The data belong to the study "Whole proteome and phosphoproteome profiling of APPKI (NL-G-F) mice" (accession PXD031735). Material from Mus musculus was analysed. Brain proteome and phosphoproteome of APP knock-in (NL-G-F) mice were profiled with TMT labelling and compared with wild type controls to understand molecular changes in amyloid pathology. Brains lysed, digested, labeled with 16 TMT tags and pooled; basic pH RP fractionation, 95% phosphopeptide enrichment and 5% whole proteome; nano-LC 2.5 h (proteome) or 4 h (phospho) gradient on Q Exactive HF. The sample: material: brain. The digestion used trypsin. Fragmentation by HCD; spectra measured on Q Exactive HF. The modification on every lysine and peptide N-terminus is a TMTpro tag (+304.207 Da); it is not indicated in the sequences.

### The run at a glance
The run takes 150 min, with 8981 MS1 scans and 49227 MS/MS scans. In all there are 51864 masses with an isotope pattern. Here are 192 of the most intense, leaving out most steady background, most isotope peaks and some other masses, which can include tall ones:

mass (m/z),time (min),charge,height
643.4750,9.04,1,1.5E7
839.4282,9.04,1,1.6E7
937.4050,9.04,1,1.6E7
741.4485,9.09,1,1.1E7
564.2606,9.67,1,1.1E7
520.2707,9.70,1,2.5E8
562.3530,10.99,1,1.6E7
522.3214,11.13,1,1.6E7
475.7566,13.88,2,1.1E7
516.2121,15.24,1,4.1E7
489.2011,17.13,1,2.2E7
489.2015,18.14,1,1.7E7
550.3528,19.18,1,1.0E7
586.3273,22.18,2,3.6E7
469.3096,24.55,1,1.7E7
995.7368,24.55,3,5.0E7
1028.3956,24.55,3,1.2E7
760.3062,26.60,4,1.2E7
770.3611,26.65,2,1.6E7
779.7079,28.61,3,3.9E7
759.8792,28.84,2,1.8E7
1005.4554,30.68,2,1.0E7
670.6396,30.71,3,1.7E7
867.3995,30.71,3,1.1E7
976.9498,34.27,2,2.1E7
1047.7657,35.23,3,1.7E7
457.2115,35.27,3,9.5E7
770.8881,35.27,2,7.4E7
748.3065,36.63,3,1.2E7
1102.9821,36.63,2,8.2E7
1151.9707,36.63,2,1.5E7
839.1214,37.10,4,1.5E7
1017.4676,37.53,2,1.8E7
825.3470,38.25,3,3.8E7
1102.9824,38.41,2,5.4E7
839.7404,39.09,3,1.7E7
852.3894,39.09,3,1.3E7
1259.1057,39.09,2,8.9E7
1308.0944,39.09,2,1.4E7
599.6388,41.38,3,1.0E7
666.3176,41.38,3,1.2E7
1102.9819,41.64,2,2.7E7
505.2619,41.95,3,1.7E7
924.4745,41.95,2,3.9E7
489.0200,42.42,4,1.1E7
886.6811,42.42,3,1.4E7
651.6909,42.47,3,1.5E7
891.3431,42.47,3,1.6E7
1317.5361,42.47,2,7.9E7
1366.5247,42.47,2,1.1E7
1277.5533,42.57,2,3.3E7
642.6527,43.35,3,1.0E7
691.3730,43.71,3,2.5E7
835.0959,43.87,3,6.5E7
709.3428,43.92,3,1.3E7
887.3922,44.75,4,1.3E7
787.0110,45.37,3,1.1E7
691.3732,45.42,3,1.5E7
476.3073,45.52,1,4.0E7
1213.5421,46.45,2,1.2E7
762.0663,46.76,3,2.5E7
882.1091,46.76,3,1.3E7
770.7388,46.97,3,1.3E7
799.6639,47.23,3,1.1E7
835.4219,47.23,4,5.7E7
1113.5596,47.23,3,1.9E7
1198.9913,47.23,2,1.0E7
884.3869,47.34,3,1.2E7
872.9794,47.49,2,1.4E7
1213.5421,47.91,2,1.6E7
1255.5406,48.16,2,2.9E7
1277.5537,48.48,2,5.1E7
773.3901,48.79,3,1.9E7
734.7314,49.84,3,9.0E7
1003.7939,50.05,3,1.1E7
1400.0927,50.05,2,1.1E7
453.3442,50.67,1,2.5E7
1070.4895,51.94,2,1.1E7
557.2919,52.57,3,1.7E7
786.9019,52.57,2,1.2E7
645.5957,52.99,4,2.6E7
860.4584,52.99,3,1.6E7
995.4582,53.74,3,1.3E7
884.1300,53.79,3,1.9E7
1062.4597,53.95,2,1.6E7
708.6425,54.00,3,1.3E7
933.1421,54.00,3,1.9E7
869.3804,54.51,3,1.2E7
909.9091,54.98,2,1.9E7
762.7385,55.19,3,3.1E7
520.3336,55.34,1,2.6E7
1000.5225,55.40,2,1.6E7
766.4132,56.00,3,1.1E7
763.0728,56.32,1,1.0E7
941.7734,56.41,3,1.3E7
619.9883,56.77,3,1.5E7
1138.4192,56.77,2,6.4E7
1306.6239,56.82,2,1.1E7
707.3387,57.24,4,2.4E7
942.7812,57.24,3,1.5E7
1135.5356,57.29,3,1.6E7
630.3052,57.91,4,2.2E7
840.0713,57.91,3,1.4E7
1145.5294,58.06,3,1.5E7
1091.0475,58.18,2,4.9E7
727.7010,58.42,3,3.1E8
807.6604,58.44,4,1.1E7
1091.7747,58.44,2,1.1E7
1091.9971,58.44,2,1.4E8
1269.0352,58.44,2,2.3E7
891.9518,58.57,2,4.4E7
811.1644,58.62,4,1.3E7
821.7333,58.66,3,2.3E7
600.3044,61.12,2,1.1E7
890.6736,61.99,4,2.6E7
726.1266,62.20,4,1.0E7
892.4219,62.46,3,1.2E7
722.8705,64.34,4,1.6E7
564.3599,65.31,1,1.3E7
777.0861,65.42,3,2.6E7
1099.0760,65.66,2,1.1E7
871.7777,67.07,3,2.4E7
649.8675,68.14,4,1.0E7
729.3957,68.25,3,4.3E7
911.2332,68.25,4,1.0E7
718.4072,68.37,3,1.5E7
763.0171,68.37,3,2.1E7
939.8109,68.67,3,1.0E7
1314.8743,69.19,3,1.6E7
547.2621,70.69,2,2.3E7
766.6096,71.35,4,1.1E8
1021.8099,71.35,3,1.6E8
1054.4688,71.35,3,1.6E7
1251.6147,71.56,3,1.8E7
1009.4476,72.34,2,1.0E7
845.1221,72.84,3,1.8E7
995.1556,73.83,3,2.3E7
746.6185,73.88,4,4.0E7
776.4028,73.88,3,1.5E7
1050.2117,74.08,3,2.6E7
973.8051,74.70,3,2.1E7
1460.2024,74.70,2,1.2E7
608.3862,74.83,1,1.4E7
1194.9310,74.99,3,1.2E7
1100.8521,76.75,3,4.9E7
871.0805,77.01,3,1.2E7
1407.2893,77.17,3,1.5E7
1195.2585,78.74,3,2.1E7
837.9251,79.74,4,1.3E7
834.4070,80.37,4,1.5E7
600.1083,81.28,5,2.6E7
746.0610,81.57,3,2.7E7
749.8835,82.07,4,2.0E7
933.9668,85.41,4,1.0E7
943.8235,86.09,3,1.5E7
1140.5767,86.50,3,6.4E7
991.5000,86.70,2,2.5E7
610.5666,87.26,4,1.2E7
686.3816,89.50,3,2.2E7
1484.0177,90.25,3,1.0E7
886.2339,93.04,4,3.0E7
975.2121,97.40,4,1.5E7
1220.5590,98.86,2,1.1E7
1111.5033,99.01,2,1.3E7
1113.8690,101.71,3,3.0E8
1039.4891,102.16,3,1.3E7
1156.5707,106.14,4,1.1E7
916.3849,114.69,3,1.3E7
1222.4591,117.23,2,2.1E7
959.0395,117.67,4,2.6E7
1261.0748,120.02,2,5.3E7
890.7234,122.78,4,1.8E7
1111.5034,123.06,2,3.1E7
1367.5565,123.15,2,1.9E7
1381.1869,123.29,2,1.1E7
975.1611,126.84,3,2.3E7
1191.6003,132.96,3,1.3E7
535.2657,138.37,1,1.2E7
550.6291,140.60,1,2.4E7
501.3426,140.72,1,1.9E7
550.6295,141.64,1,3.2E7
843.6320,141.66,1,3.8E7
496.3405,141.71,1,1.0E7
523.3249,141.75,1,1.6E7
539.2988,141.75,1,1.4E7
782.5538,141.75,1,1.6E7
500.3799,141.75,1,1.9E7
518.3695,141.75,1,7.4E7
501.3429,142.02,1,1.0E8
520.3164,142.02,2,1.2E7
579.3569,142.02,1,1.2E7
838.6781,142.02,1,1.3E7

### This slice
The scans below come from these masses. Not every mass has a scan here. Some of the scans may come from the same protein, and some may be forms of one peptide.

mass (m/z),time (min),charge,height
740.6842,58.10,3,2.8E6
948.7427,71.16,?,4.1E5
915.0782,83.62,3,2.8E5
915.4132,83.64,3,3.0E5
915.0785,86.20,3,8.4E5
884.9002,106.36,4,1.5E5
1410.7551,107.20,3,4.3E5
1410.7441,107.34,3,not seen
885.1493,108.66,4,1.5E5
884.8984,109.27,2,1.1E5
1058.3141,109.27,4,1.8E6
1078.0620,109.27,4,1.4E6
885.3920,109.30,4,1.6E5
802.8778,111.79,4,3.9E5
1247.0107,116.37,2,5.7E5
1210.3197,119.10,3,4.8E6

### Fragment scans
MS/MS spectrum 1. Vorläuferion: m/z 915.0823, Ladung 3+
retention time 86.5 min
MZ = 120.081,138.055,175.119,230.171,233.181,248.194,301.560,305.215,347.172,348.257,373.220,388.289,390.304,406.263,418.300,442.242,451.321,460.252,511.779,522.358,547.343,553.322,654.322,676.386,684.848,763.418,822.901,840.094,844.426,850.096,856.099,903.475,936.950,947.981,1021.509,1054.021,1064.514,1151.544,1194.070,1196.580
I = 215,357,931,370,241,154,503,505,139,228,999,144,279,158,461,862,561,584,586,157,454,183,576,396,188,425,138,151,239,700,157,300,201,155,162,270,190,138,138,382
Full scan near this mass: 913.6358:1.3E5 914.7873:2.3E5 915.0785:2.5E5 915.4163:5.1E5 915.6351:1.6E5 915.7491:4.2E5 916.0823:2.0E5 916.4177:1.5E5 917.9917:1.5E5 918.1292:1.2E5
Annotation: 175.119 = y1 | 373.220 = y3 | 418.300 = b1 | 547.343 = b2 | 676.386 = b3 | 763.418 = b4 | 442.242 = y4-H3PO4 | 654.322 = y6-H3PO4 | 684.848 = y13-H3PO4++ | 822.901 = y15-H3PO4++ | 903.475 = b6-H3PO4 | 390.304 = a1 | 120.081 = F immonium | 305.215 = whole tag
Best candidate: LEESAS[Phospho]FESLSPSSRPDS[Phospho]PTR (85%); alternatively something unlisted (15%)
Source protein: Adenomatous polyposis coli protein (Apc, Q61315)

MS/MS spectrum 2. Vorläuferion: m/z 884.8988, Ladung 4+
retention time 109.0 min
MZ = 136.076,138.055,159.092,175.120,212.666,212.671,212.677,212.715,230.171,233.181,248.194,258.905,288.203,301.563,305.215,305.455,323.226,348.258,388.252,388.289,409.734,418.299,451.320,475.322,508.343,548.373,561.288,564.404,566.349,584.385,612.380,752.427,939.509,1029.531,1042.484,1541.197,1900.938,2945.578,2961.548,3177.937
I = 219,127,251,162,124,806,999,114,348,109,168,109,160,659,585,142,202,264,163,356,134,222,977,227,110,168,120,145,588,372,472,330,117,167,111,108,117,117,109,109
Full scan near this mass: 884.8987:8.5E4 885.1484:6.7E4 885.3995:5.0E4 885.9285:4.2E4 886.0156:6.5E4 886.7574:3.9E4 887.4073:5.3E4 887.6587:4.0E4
Annotation: 451.320 = y1 | 566.349 = y2 | 752.427 = y3 | 1029.531 = y5 | 418.299 = b1 | 475.322 = b2 | 612.380 = b3 | 409.734 = b5-H3PO4++ | 561.288 = b8-H3PO4++ | 584.385 = a3 | 136.076 = Y immonium | 159.092 = W immonium | 305.215 = whole tag
Best candidate: IGHHS[Phospho]TSDDSSAYRS[Phospho]VDEVNYWDK (25%); alternatively IGHHS[Phospho]TSDDS[Phospho]SAYRSVDEVNYWDK (20%); alternatively IGHHS[Phospho]TSDDSS[Phospho]AYRSVDEVNYWDK (20%); alternatively IGHHS[Phospho]TSDDSSAY[Phospho]RSVDEVNYWDK (10%); alternatively something unlisted (25%)
These differ only in where the modification sits.
Source protein: 2-oxoisovalerate dehydrogenase subunit alpha, mitochondrial (Bckdha, P50136), if the peptide is right

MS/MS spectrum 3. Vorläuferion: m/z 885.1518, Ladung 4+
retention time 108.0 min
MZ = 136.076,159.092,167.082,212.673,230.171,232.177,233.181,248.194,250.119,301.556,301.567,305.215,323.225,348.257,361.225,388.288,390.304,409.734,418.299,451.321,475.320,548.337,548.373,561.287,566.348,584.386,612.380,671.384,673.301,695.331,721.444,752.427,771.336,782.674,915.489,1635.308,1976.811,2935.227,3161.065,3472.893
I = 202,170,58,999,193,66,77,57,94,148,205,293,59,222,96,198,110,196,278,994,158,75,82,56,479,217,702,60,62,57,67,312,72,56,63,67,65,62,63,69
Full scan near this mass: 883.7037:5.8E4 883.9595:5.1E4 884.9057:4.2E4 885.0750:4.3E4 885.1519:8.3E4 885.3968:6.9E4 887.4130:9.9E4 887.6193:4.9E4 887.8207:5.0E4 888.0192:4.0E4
Annotation: 451.321 = y1 | 566.348 = y2 | 752.427 = y3 | 915.489 = y4 | 418.299 = b1 | 475.320 = b2 | 612.380 = b3 | 548.337 = y2-H2O | 409.734 = b5-H3PO4++ | 561.287 = b8-H3PO4++ | 390.304 = a1 | 584.386 = a3 | 136.076 = Y immonium | 159.092 = W immonium | 305.215 = whole tag
Best candidate: IGHHS[Phospho]TSDDS[Phospho]SAYRSVDEVNYWDK isolated at M+1 (25%); alternatively IGHHS[Phospho]TSDDSSAYRS[Phospho]VDEVNYWDK isolated at M+1 (25%); alternatively IGHHS[Phospho]TSDDSS[Phospho]AYRSVDEVNYWDK isolated at M+1 (20%); alternatively IGHHS[Phospho]TSDDSSAY[Phospho]RSVDEVNYWDK isolated at M+1 (15%); alternatively something unlisted (15%)
These differ only in where the modification sits.
Source protein: 2-oxoisovalerate dehydrogenase subunit alpha, mitochondrial (Bckdha, P50136), if the peptide is right

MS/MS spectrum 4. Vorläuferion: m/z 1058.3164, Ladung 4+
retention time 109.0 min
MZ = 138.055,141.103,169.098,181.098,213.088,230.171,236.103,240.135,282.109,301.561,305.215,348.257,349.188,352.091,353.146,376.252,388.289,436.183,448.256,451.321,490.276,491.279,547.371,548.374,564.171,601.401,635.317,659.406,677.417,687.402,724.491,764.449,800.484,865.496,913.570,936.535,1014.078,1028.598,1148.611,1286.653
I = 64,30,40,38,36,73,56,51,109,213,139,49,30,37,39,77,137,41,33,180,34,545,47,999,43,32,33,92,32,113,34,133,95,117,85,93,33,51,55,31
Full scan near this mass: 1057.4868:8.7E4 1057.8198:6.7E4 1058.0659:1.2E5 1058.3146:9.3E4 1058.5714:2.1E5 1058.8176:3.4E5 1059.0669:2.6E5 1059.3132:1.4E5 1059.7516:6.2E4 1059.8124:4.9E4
Annotation: 451.321 = y1 | 548.374 = y2 | 677.417 = y3 | 764.449 = y4 | 865.496 = y5 | 936.535 = y6 | 1148.611 = y8 | 376.252 = b1 | 491.279 = b2 | 687.402 = b4 | 800.484 = b5 | 913.570 = b6 | 1028.598 = b7 | 659.406 = y3-H2O | 348.257 = a1 | 141.103 = int(PA-CO) | 169.098 = int(PA) | 213.088 = int(DP) | 240.135 = int(PAA) | 601.401 = int(KPA) | 305.215 = whole tag
Best candidate: ADPVLLN[Deamidated]NHSNLKPAPT[Phospho]VPAAPSSPDATSEPK isolated at M+1 (75%); alternatively ADPVLLNNHSNLKPAPTVPAAPSS[Phospho]PDATSEPK isolated at M+2 (5%); alternatively something unlisted (20%)
Source protein: Cell cycle exit and neuronal differentiation protein 1 (Cend1, Q9JKC6), if the peptide is right

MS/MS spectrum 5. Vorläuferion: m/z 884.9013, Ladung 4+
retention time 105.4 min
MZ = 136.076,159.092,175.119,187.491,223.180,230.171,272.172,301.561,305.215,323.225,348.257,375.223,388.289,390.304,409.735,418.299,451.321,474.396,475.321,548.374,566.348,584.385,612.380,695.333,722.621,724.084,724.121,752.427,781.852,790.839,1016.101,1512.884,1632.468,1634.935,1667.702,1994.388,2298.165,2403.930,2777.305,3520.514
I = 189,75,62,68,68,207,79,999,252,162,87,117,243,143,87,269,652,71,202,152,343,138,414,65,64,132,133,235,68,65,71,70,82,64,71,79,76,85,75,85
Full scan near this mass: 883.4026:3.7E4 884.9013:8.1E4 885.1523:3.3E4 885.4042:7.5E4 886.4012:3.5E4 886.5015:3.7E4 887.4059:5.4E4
Annotation: 451.321 = y1 | 566.348 = y2 | 752.427 = y3 | 418.299 = b1 | 475.321 = b2 | 612.380 = b3 | 375.223 = b4++ | 409.735 = b5-H3PO4++ | 390.304 = a1 | 584.385 = a3 | 136.076 = Y immonium | 159.092 = W immonium | 305.215 = whole tag
Best candidate: IGHHS[Phospho]TS[Phospho]DDSSAYRSVDEVNYWDK (15%); alternatively IGHHS[Phospho]TSDDS[Phospho]SAYRSVDEVNYWDK (10%); alternatively IGHHS[Phospho]TSDDSSAYRS[Phospho]VDEVNYWDK (10%); alternatively IGHHS[Phospho]TSDDSS[Phospho]AYRSVDEVNYWDK (10%); alternatively something unlisted (55%)
These differ only in where the modification sits.
Source protein: 2-oxoisovalerate dehydrogenase subunit alpha, mitochondrial (Bckdha, P50136), if the peptide is right

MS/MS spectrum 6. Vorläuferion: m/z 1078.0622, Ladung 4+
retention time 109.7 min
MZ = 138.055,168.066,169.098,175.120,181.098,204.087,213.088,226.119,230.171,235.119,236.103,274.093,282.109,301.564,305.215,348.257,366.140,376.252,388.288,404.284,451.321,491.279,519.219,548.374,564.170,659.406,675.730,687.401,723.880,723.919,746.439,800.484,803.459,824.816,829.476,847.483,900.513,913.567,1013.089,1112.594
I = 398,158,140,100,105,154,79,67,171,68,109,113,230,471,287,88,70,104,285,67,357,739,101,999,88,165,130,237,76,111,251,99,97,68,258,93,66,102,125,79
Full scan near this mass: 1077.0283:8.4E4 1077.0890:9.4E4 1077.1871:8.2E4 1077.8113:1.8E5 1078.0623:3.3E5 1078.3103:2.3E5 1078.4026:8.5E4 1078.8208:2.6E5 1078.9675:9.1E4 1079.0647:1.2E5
Annotation: 451.321 = y1 | 548.374 = y2 | 376.252 = b1 | 491.279 = b2 | 687.401 = b4 | 800.484 = b5 | 913.567 = b6 | 1013.089 = b13++ | 675.730 = b13+++ | 659.406 = y3-H2O | 746.439 = y4-H3PO4 | 847.483 = y5-H3PO4 | 348.257 = a1 | 169.098 = int(PA) | 213.088 = int(DP) | 564.170 = int(PSS[Phospho]PD) | 305.215 = whole tag
Best candidate: ADPVLLNNHSNLKPAPTVPAAPSS[Phospho]PDATS[Phospho]EPK isolated at M+1 (50%); alternatively ADPVLLNNHSNLKPAPTVPAAPS[Phospho]SPDATS[Phospho]EPK isolated at M+1 (15%); alternatively ADPVLLNNHSNLKPAPT[Phospho]VPAAPSSPDATS[Phospho]EPK isolated at M+1 (10%); alternatively something unlisted (25%)
These differ only in where the modification sits.
Source protein: Cell cycle exit and neuronal differentiation protein 1 (Cend1, Q9JKC6), if the peptide is right

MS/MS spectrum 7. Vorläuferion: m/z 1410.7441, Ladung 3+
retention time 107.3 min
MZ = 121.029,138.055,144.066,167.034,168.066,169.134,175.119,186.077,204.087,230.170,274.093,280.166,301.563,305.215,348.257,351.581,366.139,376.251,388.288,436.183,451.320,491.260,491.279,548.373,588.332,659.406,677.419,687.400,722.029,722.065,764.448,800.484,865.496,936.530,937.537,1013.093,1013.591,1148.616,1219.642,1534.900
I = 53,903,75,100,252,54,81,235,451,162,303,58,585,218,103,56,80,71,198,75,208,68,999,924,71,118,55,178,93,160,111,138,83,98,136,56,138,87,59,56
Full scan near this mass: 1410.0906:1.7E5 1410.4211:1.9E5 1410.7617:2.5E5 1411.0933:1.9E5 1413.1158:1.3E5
Annotation: 451.320 = y1 | 548.373 = y2 | 677.419 = y3 | 764.448 = y4 | 865.496 = y5 | 936.530 = y6 | 1148.616 = y8 | 376.251 = b1 | 491.279 = b2 | 588.332 = b3 | 687.400 = b4 | 800.484 = b5 | 1013.093 = b13++ | 659.406 = y3-H2O | 348.257 = a1 | 305.215 = whole tag | 937.537 = y6 iso1 | 1013.591 = b13++ iso1
Best candidate: ADPVLLNNHSNLKPAPTVPAAPSS[Phospho]PDATSEPK isolated at M+2 (25%); alternatively ADPVLLNNHSN[Deamidated]LKPAPT[Phospho]VPAAPSSPDATSEPK isolated at M+1 (15%); alternatively ADPVLLNN[Deamidated]HSNLKPAPT[Phospho]VPAAPSSPDATSEPK isolated at M+1 (15%); alternatively ADPVLLN[Deamidated]NHSNLKPAPT[Phospho]VPAAPSSPDATSEPK isolated at M+1 (10%); alternatively something unlisted (35%)
Source protein: Cell cycle exit and neuronal differentiation protein 1 (Cend1, Q9JKC6), if the peptide is right

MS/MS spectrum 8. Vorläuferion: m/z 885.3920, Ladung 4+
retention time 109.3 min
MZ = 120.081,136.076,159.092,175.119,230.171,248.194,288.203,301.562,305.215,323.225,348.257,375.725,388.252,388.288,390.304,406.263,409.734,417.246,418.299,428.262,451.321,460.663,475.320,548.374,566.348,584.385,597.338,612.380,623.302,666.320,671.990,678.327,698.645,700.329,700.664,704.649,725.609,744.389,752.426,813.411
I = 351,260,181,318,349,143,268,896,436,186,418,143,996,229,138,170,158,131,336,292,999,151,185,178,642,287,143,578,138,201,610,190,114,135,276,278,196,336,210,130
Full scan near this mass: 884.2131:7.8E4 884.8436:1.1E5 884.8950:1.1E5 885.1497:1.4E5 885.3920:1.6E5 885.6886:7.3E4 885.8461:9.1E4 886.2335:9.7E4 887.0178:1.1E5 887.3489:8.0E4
Annotation: 451.321 = y1 | 566.348 = y2 | 752.426 = y3 | 418.299 = b1 | 475.320 = b2 | 612.380 = b3 | 678.327 = y8-H2O++ | 409.734 = b5-H3PO4++ | 390.304 = a1 | 584.385 = a3 | 136.076 = Y immonium | 159.092 = W immonium | 305.215 = whole tag
Best candidate: IGHHS[Phospho]TSDDSS[Phospho]AYRSVDEVN[Deamidated]YWDK isolated at M+1 (25%); alternatively IGHHS[Phospho]TS[Phospho]DDSSAYRSVDEVNYWDK isolated at M+2 (5%); alternatively IGHHS[Phospho]TSDDS[Phospho]SAYRSVDEVNYWDK isolated at M+2 (5%); alternatively IGHHS[Phospho]TSDDSSAYRS[Phospho]VDEVNYWDK isolated at M+2 (5%); alternatively something unlisted (60%)
Source protein: 2-oxoisovalerate dehydrogenase subunit alpha, mitochondrial (Bckdha, P50136), if the peptide is right

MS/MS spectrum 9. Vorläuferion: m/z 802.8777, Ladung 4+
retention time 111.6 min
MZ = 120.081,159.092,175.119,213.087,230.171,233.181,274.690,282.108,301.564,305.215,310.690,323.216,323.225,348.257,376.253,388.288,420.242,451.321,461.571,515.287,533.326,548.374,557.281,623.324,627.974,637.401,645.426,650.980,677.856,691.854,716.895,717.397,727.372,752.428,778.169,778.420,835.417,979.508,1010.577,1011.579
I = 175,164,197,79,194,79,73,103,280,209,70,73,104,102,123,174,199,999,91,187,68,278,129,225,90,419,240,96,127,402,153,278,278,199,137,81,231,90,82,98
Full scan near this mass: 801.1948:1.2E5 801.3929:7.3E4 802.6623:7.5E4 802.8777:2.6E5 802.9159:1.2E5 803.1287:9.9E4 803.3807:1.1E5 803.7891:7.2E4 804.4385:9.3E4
Annotation: 451.321 = y1 | 637.401 = y2 | 752.428 = y3 | 420.242 = b1 | 533.326 = b2 | 515.287 = b6++ | 623.324 = b8++ | 691.854 = b9++ | 461.571 = b9+++ | 727.372 = b10++ | 310.690 = y2-NH3++ | 835.417 = b12-H3PO4++ | 213.087 = int(PD) | 120.081 = F immonium | 159.092 = W immonium | 305.215 = whole tag
Best candidate: DLQRPDSEHAFS[Phospho]PDSENFDWK (95%)
Source protein: a variant or close relative of Adenomatous polyposis coli protein (Apc, Q61315)

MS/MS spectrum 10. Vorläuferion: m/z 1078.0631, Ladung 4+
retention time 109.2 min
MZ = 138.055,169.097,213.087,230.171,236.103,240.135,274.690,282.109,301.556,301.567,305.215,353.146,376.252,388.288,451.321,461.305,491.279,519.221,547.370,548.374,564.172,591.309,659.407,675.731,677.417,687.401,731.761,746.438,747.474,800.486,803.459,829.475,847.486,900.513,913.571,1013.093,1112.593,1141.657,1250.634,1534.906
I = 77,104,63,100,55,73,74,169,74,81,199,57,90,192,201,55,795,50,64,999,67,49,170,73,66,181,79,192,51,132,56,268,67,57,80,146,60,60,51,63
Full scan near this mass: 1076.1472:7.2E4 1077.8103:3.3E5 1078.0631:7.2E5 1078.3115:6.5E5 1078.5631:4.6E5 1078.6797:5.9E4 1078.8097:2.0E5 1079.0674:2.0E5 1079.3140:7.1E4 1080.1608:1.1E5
Annotation: 451.321 = y1 | 548.374 = y2 | 274.690 = y2++ | 677.417 = y3 | 376.252 = b1 | 491.279 = b2 | 687.401 = b4 | 800.486 = b5 | 913.571 = b6 | 1141.657 = b8 | 1013.093 = b13++ | 675.731 = b13+++ | 731.761 = b15+++ | 659.407 = y3-H2O | 746.438 = y4-H3PO4 | 847.486 = y5-H3PO4 | 169.097 = int(PA) | 213.087 = int(DP) | 240.135 = int(PAA) | 564.172 = int(PSS[Phospho]PD) | 747.474 = int(SNLK) | 305.215 = whole tag
Best candidate: ADPVLLNNHSNLKPAPTVPAAPSS[Phospho]PDATS[Phospho]EPK isolated at M+1 (55%); alternatively ADPVLLNNHSNLKPAPTVPAAPS[Phospho]SPDATS[Phospho]EPK isolated at M+1 (15%); alternatively ADPVLLNNHSNLKPAPT[Phospho]VPAAPSSPDATS[Phospho]EPK isolated at M+1 (10%); alternatively something unlisted (20%)
These differ only in where the modification sits.
Source protein: Cell cycle exit and neuronal differentiation protein 1 (Cend1, Q9JKC6), if the peptide is right

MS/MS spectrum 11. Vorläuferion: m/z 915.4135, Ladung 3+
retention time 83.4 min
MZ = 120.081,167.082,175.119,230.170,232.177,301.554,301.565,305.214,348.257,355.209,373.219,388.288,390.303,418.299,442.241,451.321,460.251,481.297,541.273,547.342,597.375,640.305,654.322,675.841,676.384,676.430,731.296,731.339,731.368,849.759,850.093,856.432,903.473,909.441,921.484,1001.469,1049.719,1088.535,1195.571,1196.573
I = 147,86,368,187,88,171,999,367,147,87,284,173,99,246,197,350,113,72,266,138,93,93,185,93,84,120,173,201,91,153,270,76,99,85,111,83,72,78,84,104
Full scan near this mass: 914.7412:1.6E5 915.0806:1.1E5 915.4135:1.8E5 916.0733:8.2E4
Annotation: 175.119 = y1 | 373.219 = y3 | 418.299 = b1 | 547.342 = b2 | 676.384 = b3 | 921.484 = b6 | 355.209 = y3-H2O | 442.241 = y4-H3PO4 | 654.322 = y6-H3PO4 | 541.273 = y10-H3PO4++ | 903.473 = b6-H2O | 390.303 = a1 | 640.305 = int(PSSRPD) | 120.081 = F immonium | 305.214 = whole tag
Best candidate: LEESASFESLS[Phospho]PSSRPDS[Phospho]PTR isolated at M+1 (50%); alternatively LEESASFES[Phospho]LSPSSRPDS[Phospho]PTR isolated at M+1 (15%); alternatively LEES[Phospho]ASFESLSPSSRPDS[Phospho]PTR isolated at M+1 (10%); alternatively something unlisted (25%)
These differ only in where the modification sits.
Source protein: Adenomatous polyposis coli protein (Apc, Q61315), if the peptide is right

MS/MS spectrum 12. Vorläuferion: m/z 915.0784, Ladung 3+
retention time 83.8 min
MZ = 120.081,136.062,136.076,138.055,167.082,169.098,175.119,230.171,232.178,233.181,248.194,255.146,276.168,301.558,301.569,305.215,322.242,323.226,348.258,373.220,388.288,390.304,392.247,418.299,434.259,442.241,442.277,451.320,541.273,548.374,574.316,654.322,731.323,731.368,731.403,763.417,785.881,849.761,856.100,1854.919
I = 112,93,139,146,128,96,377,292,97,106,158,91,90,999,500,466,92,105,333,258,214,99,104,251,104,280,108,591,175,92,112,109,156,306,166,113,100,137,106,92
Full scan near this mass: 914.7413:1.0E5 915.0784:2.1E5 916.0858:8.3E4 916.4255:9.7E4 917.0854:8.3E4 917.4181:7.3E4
Annotation: 175.119 = y1 | 276.168 = y2 | 373.220 = y3 | 418.299 = b1 | 763.417 = b4 | 442.241 = y4-H3PO4 | 654.322 = y6-H3PO4 | 541.273 = y10-H3PO4++ | 390.304 = a1 | 120.081 = F immonium | 305.215 = whole tag
Best candidate: LEESAS[Phospho]FESLSPSSRPDS[Phospho]PTR (40%); alternatively LEESASFESLS[Phospho]PSSRPDS[Phospho]PTR (30%); alternatively LEESASFES[Phospho]LSPSSRPDS[Phospho]PTR (10%); alternatively something unlisted (20%)
These differ only in where the modification sits.
Source protein: Adenomatous polyposis coli protein (Apc, Q61315)

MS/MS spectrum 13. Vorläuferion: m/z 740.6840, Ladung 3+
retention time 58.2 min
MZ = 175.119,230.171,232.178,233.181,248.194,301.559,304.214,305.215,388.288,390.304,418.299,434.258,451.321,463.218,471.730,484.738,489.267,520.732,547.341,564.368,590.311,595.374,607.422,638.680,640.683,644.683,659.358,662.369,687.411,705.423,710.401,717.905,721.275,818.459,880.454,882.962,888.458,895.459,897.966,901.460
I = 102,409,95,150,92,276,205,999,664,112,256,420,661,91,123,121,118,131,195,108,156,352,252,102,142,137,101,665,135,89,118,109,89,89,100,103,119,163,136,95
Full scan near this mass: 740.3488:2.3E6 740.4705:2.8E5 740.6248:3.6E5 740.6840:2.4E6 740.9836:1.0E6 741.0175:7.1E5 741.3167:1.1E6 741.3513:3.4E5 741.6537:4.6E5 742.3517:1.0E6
Annotation: none
Best candidate: unassigned

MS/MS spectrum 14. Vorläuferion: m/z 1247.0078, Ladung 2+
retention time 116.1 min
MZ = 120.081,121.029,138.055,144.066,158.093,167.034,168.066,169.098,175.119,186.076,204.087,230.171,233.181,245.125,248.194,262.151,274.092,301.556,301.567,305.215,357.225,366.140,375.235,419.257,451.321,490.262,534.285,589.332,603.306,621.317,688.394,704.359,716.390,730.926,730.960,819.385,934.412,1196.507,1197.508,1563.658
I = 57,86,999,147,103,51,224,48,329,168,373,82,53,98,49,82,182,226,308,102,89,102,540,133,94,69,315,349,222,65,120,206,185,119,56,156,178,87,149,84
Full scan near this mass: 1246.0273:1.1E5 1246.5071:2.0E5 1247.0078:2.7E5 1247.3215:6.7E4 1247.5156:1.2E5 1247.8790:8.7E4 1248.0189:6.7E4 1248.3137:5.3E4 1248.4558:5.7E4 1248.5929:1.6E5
Annotation: 175.119 = y1 | 262.151 = y2 | 375.235 = y3 | 490.262 = y4 | 589.332 = y5 | 704.359 = y6 | 819.385 = y7 | 934.412 = y8 | 1196.507 = y10 | 419.257 = b1 | 534.285 = b2 | 621.317 = b3 | 158.093 = y1-NH3 | 245.125 = y2-NH3 | 357.225 = y3-H2O | 603.306 = b3-H2O | 716.390 = b4-H2O | 120.081 = F immonium | 305.215 = whole tag | 1197.508 = y10 iso1
Best candidate: NDSLS[Phospho]S[Phospho]LDFDDDDVDLSR isolated at M+1 (60%); alternatively NDS[Phospho]LSS[Phospho]LDFDDDDVDLSR isolated at M+1 (25%); alternatively NDS[Phospho]LS[Phospho]SLDFDDDDVDLSR isolated at M+1 (15%)
These differ only in where the modification sits.
Source protein: Adenomatous polyposis coli protein (Apc, Q61315)

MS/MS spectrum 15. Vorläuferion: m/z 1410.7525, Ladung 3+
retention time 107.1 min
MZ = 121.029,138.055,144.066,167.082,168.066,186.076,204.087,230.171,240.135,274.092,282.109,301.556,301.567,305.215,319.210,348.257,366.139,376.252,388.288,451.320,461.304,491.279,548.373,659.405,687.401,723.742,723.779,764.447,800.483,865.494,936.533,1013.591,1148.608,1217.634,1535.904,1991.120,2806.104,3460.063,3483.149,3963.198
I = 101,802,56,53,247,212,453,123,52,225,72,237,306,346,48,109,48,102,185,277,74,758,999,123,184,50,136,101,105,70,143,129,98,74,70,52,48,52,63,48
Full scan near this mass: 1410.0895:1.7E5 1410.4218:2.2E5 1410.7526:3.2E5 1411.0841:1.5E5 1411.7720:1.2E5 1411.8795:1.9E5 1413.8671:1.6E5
Annotation: 451.320 = y1 | 548.373 = y2 | 764.447 = y4 | 865.494 = y5 | 936.533 = y6 | 1148.608 = y8 | 376.252 = b1 | 491.279 = b2 | 687.401 = b4 | 800.483 = b5 | 659.405 = y3-H2O | 1217.634 = y9-H3PO4 | 348.257 = a1 | 240.135 = int(PAA) | 305.215 = whole tag
Best candidate: ADPVLLNNHSNLKPAPTVPAAPSS[Phospho]PDATSEPK isolated at M+2 (45%); alternatively ADPVLLNNHS[Phospho]N[Deamidated]LKPAPTVPAAPSSPDATSEPK isolated at M+1 (15%); alternatively ADPVLLNN[Deamidated]HS[Phospho]NLKPAPTVPAAPSSPDATSEPK isolated at M+1 (10%); alternatively ADPVLLN[Deamidated]NHS[Phospho]NLKPAPTVPAAPSSPDATSEPK isolated at M+1 (5%); alternatively something unlisted (25%)
Source protein: Cell cycle exit and neuronal differentiation protein 1 (Cend1, Q9JKC6), if the peptide is right

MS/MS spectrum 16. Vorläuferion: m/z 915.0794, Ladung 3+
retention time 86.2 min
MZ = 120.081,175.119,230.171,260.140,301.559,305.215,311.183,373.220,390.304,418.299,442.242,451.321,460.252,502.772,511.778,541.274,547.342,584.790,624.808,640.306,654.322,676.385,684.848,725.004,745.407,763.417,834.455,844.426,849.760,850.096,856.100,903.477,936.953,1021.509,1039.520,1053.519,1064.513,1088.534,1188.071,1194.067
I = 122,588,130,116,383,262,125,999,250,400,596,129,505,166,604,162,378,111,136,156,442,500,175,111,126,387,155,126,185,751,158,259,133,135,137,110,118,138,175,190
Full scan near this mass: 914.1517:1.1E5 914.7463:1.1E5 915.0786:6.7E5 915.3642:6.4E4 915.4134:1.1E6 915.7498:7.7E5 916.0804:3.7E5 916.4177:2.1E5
The same precursor as scan 1 and at about the same time. Shared peaks include scan 1's b1, b2, b3, b4, y1 and y3.
Annotation: 175.119 = y1 | 373.220 = y3 | 418.299 = b1 | 547.342 = b2 | 676.385 = b3 | 763.417 = b4 | 834.455 = b5 | 442.242 = y4-H3PO4 | 654.322 = y6-H3PO4 | 541.274 = y10-H3PO4++ | 584.790 = y11-H3PO4++ | 684.848 = y13-H3PO4++ | 745.407 = b4-H2O | 903.477 = b6-H3PO4 | 1053.519 = b17-H3PO4++ | 390.304 = a1 | 640.306 = int(PSSRPD) | 120.081 = F immonium | 305.215 = whole tag
Best candidate: LEESAS[Phospho]FESLSPSSRPDS[Phospho]PTR (90%)
Source protein: Adenomatous polyposis coli protein (Apc, Q61315)

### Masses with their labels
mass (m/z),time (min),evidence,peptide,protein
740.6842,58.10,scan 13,unknown,-
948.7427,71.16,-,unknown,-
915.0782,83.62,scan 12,LEESAS[Phospho]FESLSPSSRPDS[Phospho]PTR (site uncertain),Apc
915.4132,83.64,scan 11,LEESASFESLS[Phospho]PSSRPDS[Phospho]PTR isolated at M+1 (uncertain),"Apc, if the peptide is right"
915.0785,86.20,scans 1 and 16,LEESAS[Phospho]FESLSPSSRPDS[Phospho]PTR,Apc
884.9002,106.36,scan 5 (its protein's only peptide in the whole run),IGHHS[Phospho]TS[Phospho]DDSSAYRSVDEVNYWDK (only a guess),"Bckdha, if the peptide is right (rests on one peptide)"
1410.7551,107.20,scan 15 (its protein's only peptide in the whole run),ADPVLLNNHSNLKPAPTVPAAPSS[Phospho]PDATSEPK isolated at M+2 (only a guess),"Cend1, if the peptide is right (rests on one peptide)"
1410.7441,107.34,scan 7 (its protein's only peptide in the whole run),ADPVLLNNHSNLKPAPTVPAAPSS[Phospho]PDATSEPK isolated at M+2 (only a guess),"Cend1, if the peptide is right (rests on one peptide)"
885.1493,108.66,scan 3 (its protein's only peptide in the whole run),IGHHS[Phospho]TSDDS[Phospho]SAYRSVDEVNYWDK isolated at M+1 (only a guess),"Bckdha, if the peptide is right (rests on one peptide)"
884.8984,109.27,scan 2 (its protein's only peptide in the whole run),IGHHS[Phospho]TSDDSSAYRS[Phospho]VDEVNYWDK (only a guess),"Bckdha, if the peptide is right (rests on one peptide)"
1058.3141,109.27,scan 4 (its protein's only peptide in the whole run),ADPVLLN[Deamidated]NHSNLKPAPT[Phospho]VPAAPSSPDATSEPK isolated at M+1 (uncertain),"Cend1, if the peptide is right (rests on one peptide)"
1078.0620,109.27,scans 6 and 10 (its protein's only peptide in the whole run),ADPVLLNNHSNLKPAPTVPAAPSS[Phospho]PDATS[Phospho]EPK isolated at M+1 (uncertain),"Cend1, if the peptide is right (rests on one peptide)"
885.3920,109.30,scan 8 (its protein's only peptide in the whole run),IGHHS[Phospho]TSDDSS[Phospho]AYRSVDEVN[Deamidated]YWDK isolated at M+1 (only a guess),"Bckdha, if the peptide is right (rests on one peptide)"
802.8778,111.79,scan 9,DLQRPDSEHAFS[Phospho]PDSENFDWK,a variant or close relative of Apc
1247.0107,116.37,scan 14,NDSLS[Phospho]S[Phospho]LDFDDDDVDLSR isolated at M+1 (site uncertain),Apc
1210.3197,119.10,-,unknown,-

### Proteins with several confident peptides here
- Scans 1, 9, 12, 14 and 16: 3 peptides of Adenomatous polyposis coli protein (Apc, Q61315) or of its close relatives. Scan 11 may belong here too.